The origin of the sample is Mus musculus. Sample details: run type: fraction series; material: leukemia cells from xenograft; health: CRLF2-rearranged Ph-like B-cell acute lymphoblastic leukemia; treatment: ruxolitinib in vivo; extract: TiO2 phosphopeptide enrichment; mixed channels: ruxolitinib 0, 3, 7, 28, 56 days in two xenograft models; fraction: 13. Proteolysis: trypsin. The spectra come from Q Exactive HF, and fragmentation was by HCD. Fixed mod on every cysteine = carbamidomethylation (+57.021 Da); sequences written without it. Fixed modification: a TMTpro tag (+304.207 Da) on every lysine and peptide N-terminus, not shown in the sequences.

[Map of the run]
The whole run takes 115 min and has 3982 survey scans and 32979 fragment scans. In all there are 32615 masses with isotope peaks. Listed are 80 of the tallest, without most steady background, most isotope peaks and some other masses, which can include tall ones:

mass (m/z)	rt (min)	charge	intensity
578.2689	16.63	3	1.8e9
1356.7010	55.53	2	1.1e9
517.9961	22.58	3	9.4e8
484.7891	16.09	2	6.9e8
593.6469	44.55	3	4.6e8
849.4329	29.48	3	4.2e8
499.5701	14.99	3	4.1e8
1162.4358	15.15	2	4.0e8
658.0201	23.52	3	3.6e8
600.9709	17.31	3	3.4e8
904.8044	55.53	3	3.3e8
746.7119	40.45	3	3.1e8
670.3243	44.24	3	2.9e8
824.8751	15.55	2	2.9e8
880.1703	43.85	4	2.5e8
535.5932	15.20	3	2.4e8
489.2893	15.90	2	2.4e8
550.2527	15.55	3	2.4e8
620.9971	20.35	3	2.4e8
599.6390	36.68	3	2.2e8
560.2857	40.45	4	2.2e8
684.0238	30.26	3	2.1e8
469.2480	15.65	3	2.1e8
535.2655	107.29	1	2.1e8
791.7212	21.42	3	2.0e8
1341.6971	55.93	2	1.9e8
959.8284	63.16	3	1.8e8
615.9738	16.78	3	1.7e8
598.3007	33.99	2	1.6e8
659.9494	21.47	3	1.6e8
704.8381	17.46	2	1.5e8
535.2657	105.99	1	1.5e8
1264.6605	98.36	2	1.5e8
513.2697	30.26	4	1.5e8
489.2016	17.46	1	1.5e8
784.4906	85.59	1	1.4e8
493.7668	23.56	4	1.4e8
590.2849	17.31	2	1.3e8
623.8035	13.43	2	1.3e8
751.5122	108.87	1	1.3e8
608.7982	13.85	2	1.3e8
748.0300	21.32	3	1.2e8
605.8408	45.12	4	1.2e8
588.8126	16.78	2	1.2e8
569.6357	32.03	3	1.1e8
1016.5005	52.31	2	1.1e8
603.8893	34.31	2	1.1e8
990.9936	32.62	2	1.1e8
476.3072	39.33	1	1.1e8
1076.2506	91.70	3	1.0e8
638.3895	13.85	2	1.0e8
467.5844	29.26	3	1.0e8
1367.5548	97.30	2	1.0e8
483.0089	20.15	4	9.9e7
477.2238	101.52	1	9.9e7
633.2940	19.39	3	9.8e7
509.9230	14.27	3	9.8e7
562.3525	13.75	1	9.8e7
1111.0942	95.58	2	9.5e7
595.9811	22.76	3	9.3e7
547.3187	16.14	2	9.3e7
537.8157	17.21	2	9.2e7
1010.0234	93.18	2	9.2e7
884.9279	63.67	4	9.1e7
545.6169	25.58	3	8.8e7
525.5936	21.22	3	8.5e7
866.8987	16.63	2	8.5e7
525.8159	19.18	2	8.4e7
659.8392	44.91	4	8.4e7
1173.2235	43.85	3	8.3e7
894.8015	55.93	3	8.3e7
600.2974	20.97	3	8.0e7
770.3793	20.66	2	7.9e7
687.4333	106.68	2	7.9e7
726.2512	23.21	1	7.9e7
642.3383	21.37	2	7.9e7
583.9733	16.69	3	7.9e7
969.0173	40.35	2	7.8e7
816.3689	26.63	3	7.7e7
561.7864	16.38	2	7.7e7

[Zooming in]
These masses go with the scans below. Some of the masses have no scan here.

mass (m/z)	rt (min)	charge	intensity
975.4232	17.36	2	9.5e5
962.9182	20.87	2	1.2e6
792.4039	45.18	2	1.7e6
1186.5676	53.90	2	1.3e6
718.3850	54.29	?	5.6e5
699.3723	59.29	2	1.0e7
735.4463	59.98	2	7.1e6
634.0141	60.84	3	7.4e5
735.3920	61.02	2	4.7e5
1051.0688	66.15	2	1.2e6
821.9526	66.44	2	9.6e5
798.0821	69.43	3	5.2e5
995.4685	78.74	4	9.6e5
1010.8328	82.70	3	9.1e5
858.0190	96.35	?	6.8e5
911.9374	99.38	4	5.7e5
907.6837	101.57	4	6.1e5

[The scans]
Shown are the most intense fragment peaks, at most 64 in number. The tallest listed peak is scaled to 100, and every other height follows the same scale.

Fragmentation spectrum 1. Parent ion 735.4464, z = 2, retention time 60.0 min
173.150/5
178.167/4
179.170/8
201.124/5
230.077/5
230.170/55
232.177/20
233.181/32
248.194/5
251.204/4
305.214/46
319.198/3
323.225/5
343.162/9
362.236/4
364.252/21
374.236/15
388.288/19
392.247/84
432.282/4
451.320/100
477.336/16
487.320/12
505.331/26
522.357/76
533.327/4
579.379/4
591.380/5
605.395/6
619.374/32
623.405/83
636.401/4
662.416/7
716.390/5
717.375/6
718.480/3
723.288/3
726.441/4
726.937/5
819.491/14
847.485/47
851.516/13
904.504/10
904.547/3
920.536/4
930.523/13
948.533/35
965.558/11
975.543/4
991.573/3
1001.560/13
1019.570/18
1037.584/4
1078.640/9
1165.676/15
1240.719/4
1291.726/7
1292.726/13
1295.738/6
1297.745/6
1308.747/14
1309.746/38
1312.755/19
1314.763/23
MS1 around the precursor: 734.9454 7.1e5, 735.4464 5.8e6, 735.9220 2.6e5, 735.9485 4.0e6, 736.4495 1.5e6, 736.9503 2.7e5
Leading candidate: SLDINTAK, likely, 75%; SLDNITAK, unlikely, 15%
The order of two neighbouring residues is in doubt.
Identified fragments, assuming the first: 305.21 cleaved tag, 343.16 internal DIN, 364.25 a1, 392.25 b1, 451.32 y1, 477.34 a2, 487.32 b2-H2O, 505.33 b2, 522.36 y2, 605.40 y3-H2O, 623.41 y3, 726.44 p-H2O++, 726.94 p-NH3++, 819.49 a5, 847.49 b5, 920.54 a6, 930.52 b6-H2O, 948.53 b6, 965.56 y6, 991.57 a7, 1001.56 b7-H2O, 1019.57 b7, 1078.64 y7

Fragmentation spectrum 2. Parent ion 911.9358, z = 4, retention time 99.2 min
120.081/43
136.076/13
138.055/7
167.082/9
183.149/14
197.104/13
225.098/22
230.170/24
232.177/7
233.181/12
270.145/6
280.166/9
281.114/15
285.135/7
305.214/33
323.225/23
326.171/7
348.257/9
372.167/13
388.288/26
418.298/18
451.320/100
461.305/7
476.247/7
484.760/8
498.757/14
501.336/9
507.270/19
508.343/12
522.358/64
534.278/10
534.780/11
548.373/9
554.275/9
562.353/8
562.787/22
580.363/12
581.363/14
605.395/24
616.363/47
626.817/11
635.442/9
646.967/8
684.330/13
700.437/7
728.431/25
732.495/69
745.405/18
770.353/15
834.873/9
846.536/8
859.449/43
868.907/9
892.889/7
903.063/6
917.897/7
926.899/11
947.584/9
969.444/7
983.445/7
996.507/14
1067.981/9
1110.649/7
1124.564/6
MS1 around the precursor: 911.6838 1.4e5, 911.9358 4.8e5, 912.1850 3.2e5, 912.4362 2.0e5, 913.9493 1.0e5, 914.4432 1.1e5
Leading candidate: LYFHSDT[Phospho]CLPLRPQEM[Oxidation]EVDSEDEK selected as M+2, unlikely, 30%; LYFHSDTCLPLRPQEM[Oxidation]EVDS[Phospho]EDEK selected as M+2, unlikely, 25%; LYFHS[Phospho]DTCLPLRPQEM[Oxidation]EVDSEDEK selected as M+2, unlikely, 10%; LYFHSDT[Phospho]CLP[Oxidation]LRPQEMEVDSEDEK selected as M+2, unlikely, 5%
Too few site-determining ions to place the modification firmly.
Identified fragments, assuming the first: 120.08 imm(F), 136.08 imm(Y), 305.21 cleaved tag, 372.17 internal FHS, 418.30 b1, 451.32 y1, 534.28 b6++, 534.78 b6++ isotope, 554.28 y7-H2O++, 562.35 y2-H2O, 580.36 y2, 581.36 b2, 700.44 a3, 728.43 b3, 983.45 b21+++

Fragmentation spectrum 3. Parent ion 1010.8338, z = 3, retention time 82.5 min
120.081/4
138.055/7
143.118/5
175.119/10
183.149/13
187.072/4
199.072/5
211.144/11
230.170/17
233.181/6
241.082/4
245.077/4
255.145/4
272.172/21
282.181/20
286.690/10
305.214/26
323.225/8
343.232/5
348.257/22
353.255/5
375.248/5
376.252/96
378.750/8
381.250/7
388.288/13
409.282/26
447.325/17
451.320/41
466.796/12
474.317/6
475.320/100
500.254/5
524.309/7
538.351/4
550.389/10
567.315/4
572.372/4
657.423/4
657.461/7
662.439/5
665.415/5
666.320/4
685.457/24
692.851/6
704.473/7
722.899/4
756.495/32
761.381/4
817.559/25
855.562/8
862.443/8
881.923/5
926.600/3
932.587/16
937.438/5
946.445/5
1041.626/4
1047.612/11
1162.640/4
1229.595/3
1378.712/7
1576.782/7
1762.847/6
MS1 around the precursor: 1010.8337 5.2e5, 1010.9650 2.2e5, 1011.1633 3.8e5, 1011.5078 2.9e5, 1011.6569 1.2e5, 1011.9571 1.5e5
Leading candidate: AVPIAVADEGES[Phospho]ESEDDDLKPR, probable, 95%; AVPIAVADEGESES[Phospho]EDDDLKPR, unlikely, 5%
Too few site-determining ions to place the modification firmly.
Identified fragments, assuming the first: 175.12 y1, 183.15 internal PI-CO, 187.07 internal AD, 211.14 internal PI, 245.08 internal DE, 255.15 y2-NH3, 272.17 y2, 282.18 internal PIA, 305.21 cleaved tag, 348.26 a1, 376.25 b1, 381.25 internal VPIA, 409.28 y4++, 447.33 a2, 466.80 y5++, 475.32 b2, 524.31 y6++, 567.32 internal PIAVAD, 572.37 b3, 657.46 a4, 685.46 b4, 704.47 y3, 756.50 b5, 817.56 y4, 855.56 b6, 881.92 y13-H3PO4++, 926.60 b7, 932.59 y5, 946.45 y14-H3PO4++, 1041.63 b8, 1047.61 y6, 1162.64 y7, 1229.60 y20-H3PO4++, 1378.71 y9, 1576.78 y11-H3PO4, 1762.85 y13-H3PO4

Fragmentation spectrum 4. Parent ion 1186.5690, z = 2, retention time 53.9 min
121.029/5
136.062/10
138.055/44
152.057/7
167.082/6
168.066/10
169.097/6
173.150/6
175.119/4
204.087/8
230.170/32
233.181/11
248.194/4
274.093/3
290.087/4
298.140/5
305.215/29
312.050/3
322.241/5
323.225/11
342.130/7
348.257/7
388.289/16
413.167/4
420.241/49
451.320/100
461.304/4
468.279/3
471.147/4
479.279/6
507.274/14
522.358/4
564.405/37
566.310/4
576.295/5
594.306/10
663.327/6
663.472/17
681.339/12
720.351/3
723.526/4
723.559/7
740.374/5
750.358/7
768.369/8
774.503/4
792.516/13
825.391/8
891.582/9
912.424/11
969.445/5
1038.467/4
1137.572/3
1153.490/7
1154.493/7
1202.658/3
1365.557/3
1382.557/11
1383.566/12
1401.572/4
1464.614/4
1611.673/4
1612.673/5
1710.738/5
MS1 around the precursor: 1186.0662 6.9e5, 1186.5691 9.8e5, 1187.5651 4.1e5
Leading candidate: DSSSSGSGS[Phospho]DNDVEVIK selected as M+1, probable, 95%
Identified fragments: 305.22 cleaved tag, 420.24 b1, 451.32 y1, 479.28 a2, 507.27 b2, 564.41 y2, 566.31 a3, 576.30 b3-H2O, 594.31 b3, 663.33 b4-H2O, 663.47 y3, 681.34 b4, 740.37 a5, 750.36 b5-H2O, 768.37 b5, 774.50 y4-H2O, 792.52 y4, 825.39 b6, 891.58 y5, 912.42 b7, 969.45 b8, 1038.47 b9-H3PO4, 1153.49 b10-H3PO4, 1154.49 b10-H3PO4 isotope, 1382.56 b12-H3PO4, 1383.57 b12-H3PO4 isotope

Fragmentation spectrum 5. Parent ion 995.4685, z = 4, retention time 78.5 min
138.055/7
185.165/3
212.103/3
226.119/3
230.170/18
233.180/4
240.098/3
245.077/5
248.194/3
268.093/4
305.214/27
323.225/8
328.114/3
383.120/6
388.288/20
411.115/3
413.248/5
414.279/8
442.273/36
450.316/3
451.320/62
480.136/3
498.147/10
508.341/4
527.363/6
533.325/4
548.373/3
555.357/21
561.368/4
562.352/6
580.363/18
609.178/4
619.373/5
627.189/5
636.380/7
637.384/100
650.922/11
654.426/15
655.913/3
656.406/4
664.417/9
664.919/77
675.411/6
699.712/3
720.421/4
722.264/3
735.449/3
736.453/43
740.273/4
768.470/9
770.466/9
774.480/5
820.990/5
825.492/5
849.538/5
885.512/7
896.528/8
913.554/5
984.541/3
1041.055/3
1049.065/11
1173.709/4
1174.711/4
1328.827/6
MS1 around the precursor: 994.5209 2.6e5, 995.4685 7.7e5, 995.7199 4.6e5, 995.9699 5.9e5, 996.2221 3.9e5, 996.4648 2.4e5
Leading candidate: HIVNGAKPNTES[Phospho]EEIS[Phospho]S[Phospho]EDDELVGEK, probable, 95%
Identified fragments: 212.10 internal PN, 245.08 internal ED, 305.21 cleaved tag, 413.25 b5++, 414.28 a1, 442.27 b1, 451.32 y1, 527.36 a2, 555.36 b2, 561.37 internal GAK, 562.35 y2-H2O, 580.36 y2, 619.37 y3-H2O, 637.38 y3, 654.43 b3, 655.91 b7-H2O++, 656.41 b7-NH3++, 664.92 b7++, 675.41 internal NGAK, 736.45 y4, 768.47 b4, 770.47 b9++, 820.99 b10++, 825.49 b5, 849.54 y5, 885.51 b11++, 896.53 b6, 984.54 b13-H3PO4++, 1049.07 b14-H3PO4++, 1328.83 b7

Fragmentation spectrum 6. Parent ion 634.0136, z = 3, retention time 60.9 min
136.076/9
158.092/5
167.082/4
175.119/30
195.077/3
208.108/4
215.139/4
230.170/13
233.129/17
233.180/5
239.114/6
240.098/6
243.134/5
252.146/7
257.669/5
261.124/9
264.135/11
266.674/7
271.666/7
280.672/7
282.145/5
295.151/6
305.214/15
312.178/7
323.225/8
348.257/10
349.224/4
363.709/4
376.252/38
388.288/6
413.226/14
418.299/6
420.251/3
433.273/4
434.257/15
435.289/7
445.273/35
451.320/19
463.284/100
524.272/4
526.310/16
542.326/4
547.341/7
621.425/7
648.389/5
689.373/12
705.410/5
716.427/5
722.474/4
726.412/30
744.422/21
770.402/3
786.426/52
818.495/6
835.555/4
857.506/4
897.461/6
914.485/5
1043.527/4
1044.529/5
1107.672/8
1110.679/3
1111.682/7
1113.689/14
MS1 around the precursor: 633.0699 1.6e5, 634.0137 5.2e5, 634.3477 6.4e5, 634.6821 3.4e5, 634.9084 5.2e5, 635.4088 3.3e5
Leading candidate: ASPPSLEQPYLTHR, confident, 99%
Identified fragments: 136.08 imm(Y), 158.09 y1-NH3, 175.12 y1, 215.14 internal LT, 233.13 internal PY-CO, 239.11 internal TH, 243.13 internal LE, 261.12 internal PY, 264.14 internal SPP-H2O, 282.15 internal SPP, 295.15 y2-NH3, 305.21 cleaved tag, 312.18 y2, 348.26 a1, 376.25 b1, 413.23 y3, 435.29 a2, 445.27 b2-H2O, 463.28 b2, 524.27 internal PPSLE, 526.31 y4, 542.33 b3-H2O, 689.37 y5, 716.43 a5, 726.41 b5-H2O, 744.42 b5, 786.43 y6, 857.51 b6, 897.46 y7-NH3, 914.49 y7, 1043.53 y8, 1044.53 y8 isotope

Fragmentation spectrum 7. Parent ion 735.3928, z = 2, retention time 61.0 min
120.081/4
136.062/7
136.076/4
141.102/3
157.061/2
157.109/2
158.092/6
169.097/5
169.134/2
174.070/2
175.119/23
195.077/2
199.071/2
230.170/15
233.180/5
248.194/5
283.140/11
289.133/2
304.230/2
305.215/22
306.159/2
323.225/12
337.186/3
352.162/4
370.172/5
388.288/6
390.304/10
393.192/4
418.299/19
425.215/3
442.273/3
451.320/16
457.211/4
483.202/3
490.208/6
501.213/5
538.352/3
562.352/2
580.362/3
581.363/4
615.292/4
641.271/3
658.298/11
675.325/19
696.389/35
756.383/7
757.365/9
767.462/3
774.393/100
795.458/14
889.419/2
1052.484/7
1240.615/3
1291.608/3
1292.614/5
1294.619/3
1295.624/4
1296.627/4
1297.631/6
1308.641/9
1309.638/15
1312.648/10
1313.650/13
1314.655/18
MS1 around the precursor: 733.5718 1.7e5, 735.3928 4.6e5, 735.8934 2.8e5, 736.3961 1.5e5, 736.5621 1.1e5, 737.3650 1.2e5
Leading candidate: LYDVPANSMR, confident, 99%
Identified fragments: 136.08 imm(Y), 141.10 internal PA-CO, 157.11 y1-H2O, 158.09 y1-NH3, 169.10 internal PA, 175.12 y1, 283.14 internal PAN, 289.13 y2-NH3, 305.22 cleaved tag, 306.16 y2, 370.17 internal PANS, 390.30 a1, 393.19 y3, 418.30 b1, 490.21 y4-NH3, 501.21 internal PANSM, 581.36 b2, 658.30 y6-NH3, 675.33 y6, 696.39 b3, 756.38 y7-H2O, 757.37 y7-NH3, 767.46 a4, 774.39 y7, 795.46 b4, 889.42 y8, 1052.48 y9

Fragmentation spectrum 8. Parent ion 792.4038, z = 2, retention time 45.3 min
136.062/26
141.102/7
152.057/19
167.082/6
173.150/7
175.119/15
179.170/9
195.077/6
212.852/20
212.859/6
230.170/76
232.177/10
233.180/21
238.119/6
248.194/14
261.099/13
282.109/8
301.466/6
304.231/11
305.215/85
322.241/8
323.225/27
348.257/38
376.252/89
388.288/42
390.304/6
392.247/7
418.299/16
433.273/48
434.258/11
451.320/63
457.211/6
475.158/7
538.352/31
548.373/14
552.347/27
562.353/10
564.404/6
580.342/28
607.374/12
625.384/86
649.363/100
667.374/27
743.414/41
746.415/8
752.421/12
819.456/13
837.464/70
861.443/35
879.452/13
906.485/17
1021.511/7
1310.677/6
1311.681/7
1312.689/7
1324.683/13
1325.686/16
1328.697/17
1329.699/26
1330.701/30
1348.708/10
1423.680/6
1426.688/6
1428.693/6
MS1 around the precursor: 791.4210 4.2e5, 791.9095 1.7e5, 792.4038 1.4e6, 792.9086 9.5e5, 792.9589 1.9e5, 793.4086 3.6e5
Leading candidate: AGFS[Phospho]PDSSK, confident, 99%
Identified fragments: 305.22 cleaved tag, 348.26 a1, 376.25 b1, 433.27 b2, 451.32 y1, 538.35 y2, 552.35 a3, 580.34 b3, 607.37 y3-H2O, 625.38 y3, 649.36 b4-H3PO4, 743.41 p-H3PO4++, 746.42 b5-H3PO4, 819.46 y5-H2O, 837.46 y5, 861.44 b6-H3PO4, 906.49 y6-H3PO4

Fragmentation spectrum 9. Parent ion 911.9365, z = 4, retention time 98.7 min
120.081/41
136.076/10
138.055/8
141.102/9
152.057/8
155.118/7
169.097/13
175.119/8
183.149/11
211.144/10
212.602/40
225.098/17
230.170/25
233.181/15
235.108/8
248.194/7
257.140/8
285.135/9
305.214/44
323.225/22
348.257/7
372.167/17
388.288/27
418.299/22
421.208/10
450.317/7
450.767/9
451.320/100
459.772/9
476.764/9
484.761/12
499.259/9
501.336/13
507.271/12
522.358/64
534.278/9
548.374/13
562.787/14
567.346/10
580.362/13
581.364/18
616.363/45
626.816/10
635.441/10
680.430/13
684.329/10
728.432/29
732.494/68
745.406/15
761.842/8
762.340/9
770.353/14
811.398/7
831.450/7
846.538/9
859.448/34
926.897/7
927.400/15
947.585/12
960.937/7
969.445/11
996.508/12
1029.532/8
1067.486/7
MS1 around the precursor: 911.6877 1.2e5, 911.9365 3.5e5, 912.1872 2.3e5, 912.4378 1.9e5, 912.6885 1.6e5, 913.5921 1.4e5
Leading candidate: LYFHSDT[Phospho]CLPLRPQEM[Oxidation]EVDSEDEK selected as M+2, unlikely, 30%; LYFHSDTCLPLRPQEM[Oxidation]EVDS[Phospho]EDEK selected as M+2, unlikely, 25%; LYFHSDT[Phospho]CLP[Oxidation]LRPQEMEVDSEDEK selected as M+2, unlikely, 5%; LYFHSDT[Phospho]CLPLRP[Oxidation]QEMEVDSEDEK selected as M+2, unlikely, 5%
Too few site-determining ions to place the modification firmly.
Identified fragments, assuming the first: 120.08 imm(F), 136.08 imm(Y), 305.21 cleaved tag, 372.17 internal FHS, 418.30 b1, 451.32 y1, 476.76 b5++, 534.28 b6++, 580.36 y2, 581.36 b2, 728.43 b3

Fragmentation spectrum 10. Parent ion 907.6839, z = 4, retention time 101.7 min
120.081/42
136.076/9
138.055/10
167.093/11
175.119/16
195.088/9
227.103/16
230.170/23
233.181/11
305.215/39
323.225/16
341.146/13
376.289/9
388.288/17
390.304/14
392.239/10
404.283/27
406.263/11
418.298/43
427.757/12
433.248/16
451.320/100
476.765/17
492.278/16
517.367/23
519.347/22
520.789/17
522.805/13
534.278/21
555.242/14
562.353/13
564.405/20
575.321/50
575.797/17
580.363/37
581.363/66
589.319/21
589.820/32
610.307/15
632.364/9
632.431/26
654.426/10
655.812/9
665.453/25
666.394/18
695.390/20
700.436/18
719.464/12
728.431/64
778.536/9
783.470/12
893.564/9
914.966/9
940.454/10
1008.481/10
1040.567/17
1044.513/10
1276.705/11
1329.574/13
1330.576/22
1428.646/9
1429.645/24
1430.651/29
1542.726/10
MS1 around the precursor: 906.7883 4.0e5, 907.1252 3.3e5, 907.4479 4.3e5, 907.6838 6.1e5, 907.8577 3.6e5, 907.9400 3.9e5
Leading candidate: LYFHSDT[Phospho]CLPLRPQEMEVDSEDEK selected as M+1, likely, 80%; LYFHSDTCLPLRPQEMEVDS[Phospho]EDEK selected as M+1, unlikely, 5%
Too few site-determining ions to place the modification firmly.
Identified fragments, assuming the first: 120.08 imm(F), 136.08 imm(Y), 305.22 cleaved tag, 390.30 a1, 418.30 b1, 433.25 b4++, 451.32 y1, 476.77 b5++, 534.28 b6++, 562.35 y2-H2O, 575.80 b7-H3PO4++, 580.36 y2, 581.36 b2, 655.81 b8-H3PO4++, 695.39 y3, 700.44 a3, 728.43 b3, 1008.48 y6-H2O, 1044.51 y15-H2O++

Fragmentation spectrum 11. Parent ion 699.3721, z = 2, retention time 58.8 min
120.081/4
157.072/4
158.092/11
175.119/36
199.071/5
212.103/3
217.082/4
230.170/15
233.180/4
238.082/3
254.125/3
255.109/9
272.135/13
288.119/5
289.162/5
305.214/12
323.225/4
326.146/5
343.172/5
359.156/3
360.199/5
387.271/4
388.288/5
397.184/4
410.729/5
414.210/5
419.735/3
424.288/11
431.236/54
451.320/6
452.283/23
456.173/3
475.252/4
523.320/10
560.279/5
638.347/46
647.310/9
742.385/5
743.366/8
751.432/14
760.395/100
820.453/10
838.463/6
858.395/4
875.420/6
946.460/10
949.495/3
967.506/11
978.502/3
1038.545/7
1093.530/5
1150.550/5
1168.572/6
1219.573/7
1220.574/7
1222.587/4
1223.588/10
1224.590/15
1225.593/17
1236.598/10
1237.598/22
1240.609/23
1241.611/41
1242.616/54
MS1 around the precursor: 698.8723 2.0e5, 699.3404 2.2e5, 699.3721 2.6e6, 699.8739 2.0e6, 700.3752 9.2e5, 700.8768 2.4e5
Leading candidate: FADLSEAANR, confident, 99%
Identified fragments: 120.08 imm(F), 158.09 y1-NH3, 175.12 y1, 199.07 internal SE-H2O, 217.08 internal SE, 272.14 y2-NH3, 288.12 internal SEA, 289.16 y2, 305.21 cleaved tag, 343.17 y3-NH3, 359.16 internal SEAA, 360.20 y3, 414.21 y4-NH3, 424.29 a1, 431.24 y4, 452.28 b1, 523.32 b2, 560.28 y5, 638.35 b3, 647.31 y6, 742.39 y7-H2O, 743.37 y7-NH3, 751.43 b4, 760.40 y7, 820.45 b5-H2O, 838.46 b5, 858.40 y8-NH3, 875.42 y8, 946.46 y9, 949.50 b6-H2O, 967.51 b6, 1038.55 b7

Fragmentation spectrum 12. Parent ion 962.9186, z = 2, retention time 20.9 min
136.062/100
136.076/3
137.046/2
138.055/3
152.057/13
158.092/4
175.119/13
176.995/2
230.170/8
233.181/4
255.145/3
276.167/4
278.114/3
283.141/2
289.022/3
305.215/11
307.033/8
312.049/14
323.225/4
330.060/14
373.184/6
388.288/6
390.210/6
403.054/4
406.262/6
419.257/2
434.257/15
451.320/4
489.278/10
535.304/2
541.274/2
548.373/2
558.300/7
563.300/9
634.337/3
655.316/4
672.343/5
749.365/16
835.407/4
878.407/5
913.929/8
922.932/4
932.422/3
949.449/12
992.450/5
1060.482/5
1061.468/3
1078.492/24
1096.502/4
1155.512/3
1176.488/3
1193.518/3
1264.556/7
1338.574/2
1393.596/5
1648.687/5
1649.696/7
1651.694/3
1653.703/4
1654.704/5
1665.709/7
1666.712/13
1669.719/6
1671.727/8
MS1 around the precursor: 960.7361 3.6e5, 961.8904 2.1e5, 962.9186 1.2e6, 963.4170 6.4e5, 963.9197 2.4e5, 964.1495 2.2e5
Leading candidate: EEADENYNS[Phospho]VNTR, confident, 99%
Identified fragments: 136.08 imm(Y), 158.09 y1-NH3, 175.12 y1, 276.17 y2, 278.11 internal NY, 305.22 cleaved tag, 373.18 y3-NH3, 390.21 y3, 406.26 a1, 434.26 b1, 489.28 y4, 535.30 a2, 558.30 y5-H3PO4, 563.30 b2, 634.34 b3, 672.34 y6-H3PO4, 749.37 b4, 835.41 y7-H3PO4, 878.41 b5, 913.93 p-H3PO4++, 949.45 y8-H3PO4, 992.45 b6, 1078.49 y9-H3PO4, 1155.51 b7, 1193.52 y10-H3PO4, 1264.56 y11-H3PO4, 1338.57 b9-H3PO4, 1393.60 y12-H3PO4

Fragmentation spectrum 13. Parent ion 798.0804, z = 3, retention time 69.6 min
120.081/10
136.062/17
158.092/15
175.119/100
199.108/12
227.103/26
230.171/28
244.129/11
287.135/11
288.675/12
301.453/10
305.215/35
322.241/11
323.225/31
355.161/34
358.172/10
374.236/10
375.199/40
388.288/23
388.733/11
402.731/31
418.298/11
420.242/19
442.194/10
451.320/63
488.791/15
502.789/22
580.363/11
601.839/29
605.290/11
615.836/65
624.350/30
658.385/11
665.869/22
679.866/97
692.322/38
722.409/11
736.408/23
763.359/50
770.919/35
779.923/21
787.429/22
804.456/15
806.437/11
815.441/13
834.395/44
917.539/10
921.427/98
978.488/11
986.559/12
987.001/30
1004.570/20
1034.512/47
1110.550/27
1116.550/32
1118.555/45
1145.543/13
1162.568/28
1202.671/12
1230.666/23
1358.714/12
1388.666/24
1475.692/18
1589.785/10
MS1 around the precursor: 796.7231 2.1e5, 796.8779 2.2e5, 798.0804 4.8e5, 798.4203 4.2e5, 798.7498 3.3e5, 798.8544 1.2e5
Leading candidate: DRVEISPEQLSAASTEAER, confident, 99%
Identified fragments: 158.09 y1-NH3, 175.12 y1, 199.11 internal PE-CO, 227.10 internal PE, 287.14 y2-NH3, 288.68 b2++, 305.22 cleaved tag, 355.16 internal PEQ, 358.17 y3-NH3, 375.20 y3, 402.73 b4++, 420.24 b1, 442.19 internal SPEQ, 502.79 b6++, 605.29 y5, 615.84 b8++, 658.39 b3-NH3, 679.87 b9++, 692.32 y6, 736.41 b10++, 763.36 y7, 770.92 b11-H2O++, 779.92 b11++, 787.43 b4-NH3, 804.46 b4, 806.44 b12-H2O++, 815.44 b12++, 834.40 y8, 917.54 b5, 921.43 y9, 978.49 y18-NH3++, 986.56 b6-H2O, 987.00 y18++, 1004.57 b6, 1034.51 y10, 1145.54 y11-NH3, 1162.57 y11, 1202.67 a8, 1230.67 b8, 1358.71 b9, 1388.67 y13, 1475.69 y14

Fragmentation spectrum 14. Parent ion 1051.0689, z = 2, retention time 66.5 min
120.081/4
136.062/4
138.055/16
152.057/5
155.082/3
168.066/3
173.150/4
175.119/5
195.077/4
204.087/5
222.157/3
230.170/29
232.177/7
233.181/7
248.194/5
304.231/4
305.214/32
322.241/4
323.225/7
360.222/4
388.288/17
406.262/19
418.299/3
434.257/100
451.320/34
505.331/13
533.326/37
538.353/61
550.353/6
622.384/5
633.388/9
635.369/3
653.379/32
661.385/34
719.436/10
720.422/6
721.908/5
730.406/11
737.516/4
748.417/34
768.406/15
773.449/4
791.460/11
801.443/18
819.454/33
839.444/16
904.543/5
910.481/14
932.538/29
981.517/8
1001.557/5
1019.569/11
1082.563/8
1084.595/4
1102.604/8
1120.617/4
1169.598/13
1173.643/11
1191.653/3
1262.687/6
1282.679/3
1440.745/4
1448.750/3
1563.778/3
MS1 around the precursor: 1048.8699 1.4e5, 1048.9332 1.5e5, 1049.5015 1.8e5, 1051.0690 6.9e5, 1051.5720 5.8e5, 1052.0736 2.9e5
Leading candidate: EVQSALSTAAADDSK, confident, 99%
Identified fragments: 305.21 cleaved tag, 406.26 a1, 434.26 b1, 451.32 y1, 505.33 a2, 533.33 b2, 538.35 y2, 633.39 a3, 635.37 y3-H2O, 653.38 y3, 661.39 b3, 720.42 a4, 730.41 b4-H2O, 748.42 b4, 768.41 y4, 791.46 a5, 801.44 b5-H2O, 819.45 b5, 839.44 y5, 904.54 a6, 910.48 y6, 932.54 b6, 981.52 y7, 1001.56 b7-H2O, 1019.57 b7, 1082.56 y8, 1102.60 b8-H2O, 1120.62 b8, 1169.60 y9, 1173.64 b9-H2O, 1191.65 b9, 1262.69 b10, 1282.68 y10, 1440.75 y12, 1448.75 b12, 1563.78 b13

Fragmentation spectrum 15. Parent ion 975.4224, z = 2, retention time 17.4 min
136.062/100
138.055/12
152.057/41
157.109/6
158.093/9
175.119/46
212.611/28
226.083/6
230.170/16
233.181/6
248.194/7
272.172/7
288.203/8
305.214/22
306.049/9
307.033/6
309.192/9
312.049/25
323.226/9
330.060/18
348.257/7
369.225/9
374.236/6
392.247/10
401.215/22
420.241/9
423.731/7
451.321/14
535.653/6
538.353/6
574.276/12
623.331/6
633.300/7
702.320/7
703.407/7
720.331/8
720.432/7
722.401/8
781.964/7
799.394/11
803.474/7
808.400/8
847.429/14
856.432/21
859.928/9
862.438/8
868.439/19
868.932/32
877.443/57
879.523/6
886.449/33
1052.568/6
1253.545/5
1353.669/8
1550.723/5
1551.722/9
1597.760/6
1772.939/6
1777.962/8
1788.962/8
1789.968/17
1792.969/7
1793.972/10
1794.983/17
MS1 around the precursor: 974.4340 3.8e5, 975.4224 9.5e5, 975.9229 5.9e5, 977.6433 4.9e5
Leading candidate: SGSSVS[Phospho]SRSYS[Phospho]PER, unlikely, 35%; SGSSVSS[Phospho]RSYS[Phospho]PER, unlikely, 25%; SGSSVSSRS[Phospho]YS[Phospho]PER, unlikely, 25%
Too few site-determining ions to place the modification firmly.
Identified fragments, assuming the first: 157.11 y1-H2O, 158.09 y1-NH3, 175.12 y1, 305.21 cleaved tag, 392.25 b1, 401.22 y3, 623.33 b4, 633.30 y5-H3PO4, 720.33 y6-H3PO4, 722.40 b5

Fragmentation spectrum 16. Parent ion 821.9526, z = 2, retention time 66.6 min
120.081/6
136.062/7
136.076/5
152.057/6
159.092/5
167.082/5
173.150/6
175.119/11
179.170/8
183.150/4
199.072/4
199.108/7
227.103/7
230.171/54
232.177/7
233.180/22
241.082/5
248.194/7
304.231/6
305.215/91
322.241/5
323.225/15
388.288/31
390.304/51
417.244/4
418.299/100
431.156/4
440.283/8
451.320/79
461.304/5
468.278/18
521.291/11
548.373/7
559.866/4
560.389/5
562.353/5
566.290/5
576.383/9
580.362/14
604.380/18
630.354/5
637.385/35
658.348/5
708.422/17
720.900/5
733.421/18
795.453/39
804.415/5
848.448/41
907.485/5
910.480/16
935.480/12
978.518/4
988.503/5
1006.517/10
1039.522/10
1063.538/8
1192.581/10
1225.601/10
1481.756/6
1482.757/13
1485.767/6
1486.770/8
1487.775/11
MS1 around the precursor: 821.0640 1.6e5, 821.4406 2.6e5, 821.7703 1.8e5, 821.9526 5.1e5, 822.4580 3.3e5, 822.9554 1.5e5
Leading candidate: LWEDSAGEK, confident, 99%
Identified fragments: 159.09 imm(W), 305.22 cleaved tag, 390.30 a1, 418.30 b1, 431.16 internal WED, 451.32 y1, 562.35 y2-H2O, 576.38 a2, 580.36 y2, 604.38 b2, 637.39 y3, 708.42 y4, 733.42 b3, 795.45 y5, 848.45 b4, 907.49 a5, 910.48 y6, 935.48 b5, 978.52 a6, 988.50 b6-H2O, 1006.52 b6, 1039.52 y7, 1063.54 b7, 1192.58 b8, 1225.60 y8

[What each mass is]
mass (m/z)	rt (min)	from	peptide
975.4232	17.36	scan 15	SGSSVS[Phospho]SRSYS[Phospho]PER (only a guess)
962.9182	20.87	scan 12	EEADENYNS[Phospho]VNTR
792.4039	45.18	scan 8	AGFS[Phospho]PDSSK
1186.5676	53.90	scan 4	DSSSSGSGS[Phospho]DNDVEVIK selected as M+1
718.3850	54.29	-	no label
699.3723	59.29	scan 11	FADLSEAANR
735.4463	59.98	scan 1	SLDINTAK (uncertain)
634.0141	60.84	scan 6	ASPPSLEQPYLTHR
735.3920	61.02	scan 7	LYDVPANSMR
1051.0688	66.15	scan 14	EVQSALSTAAADDSK
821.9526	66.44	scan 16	LWEDSAGEK
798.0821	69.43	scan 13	DRVEISPEQLSAASTEAER
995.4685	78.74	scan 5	HIVNGAKPNTES[Phospho]EEIS[Phospho]S[Phospho]EDDELVGEK
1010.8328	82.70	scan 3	AVPIAVADEGES[Phospho]ESEDDDLKPR (site uncertain)
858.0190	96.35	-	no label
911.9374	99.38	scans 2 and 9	LYFHSDT[Phospho]CLPLRPQEM[Oxidation]EVDSEDEK selected as M+2 (only a guess)
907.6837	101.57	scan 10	LYFHSDT[Phospho]CLPLRPQEMEVDSEDEK selected as M+1 (site uncertain)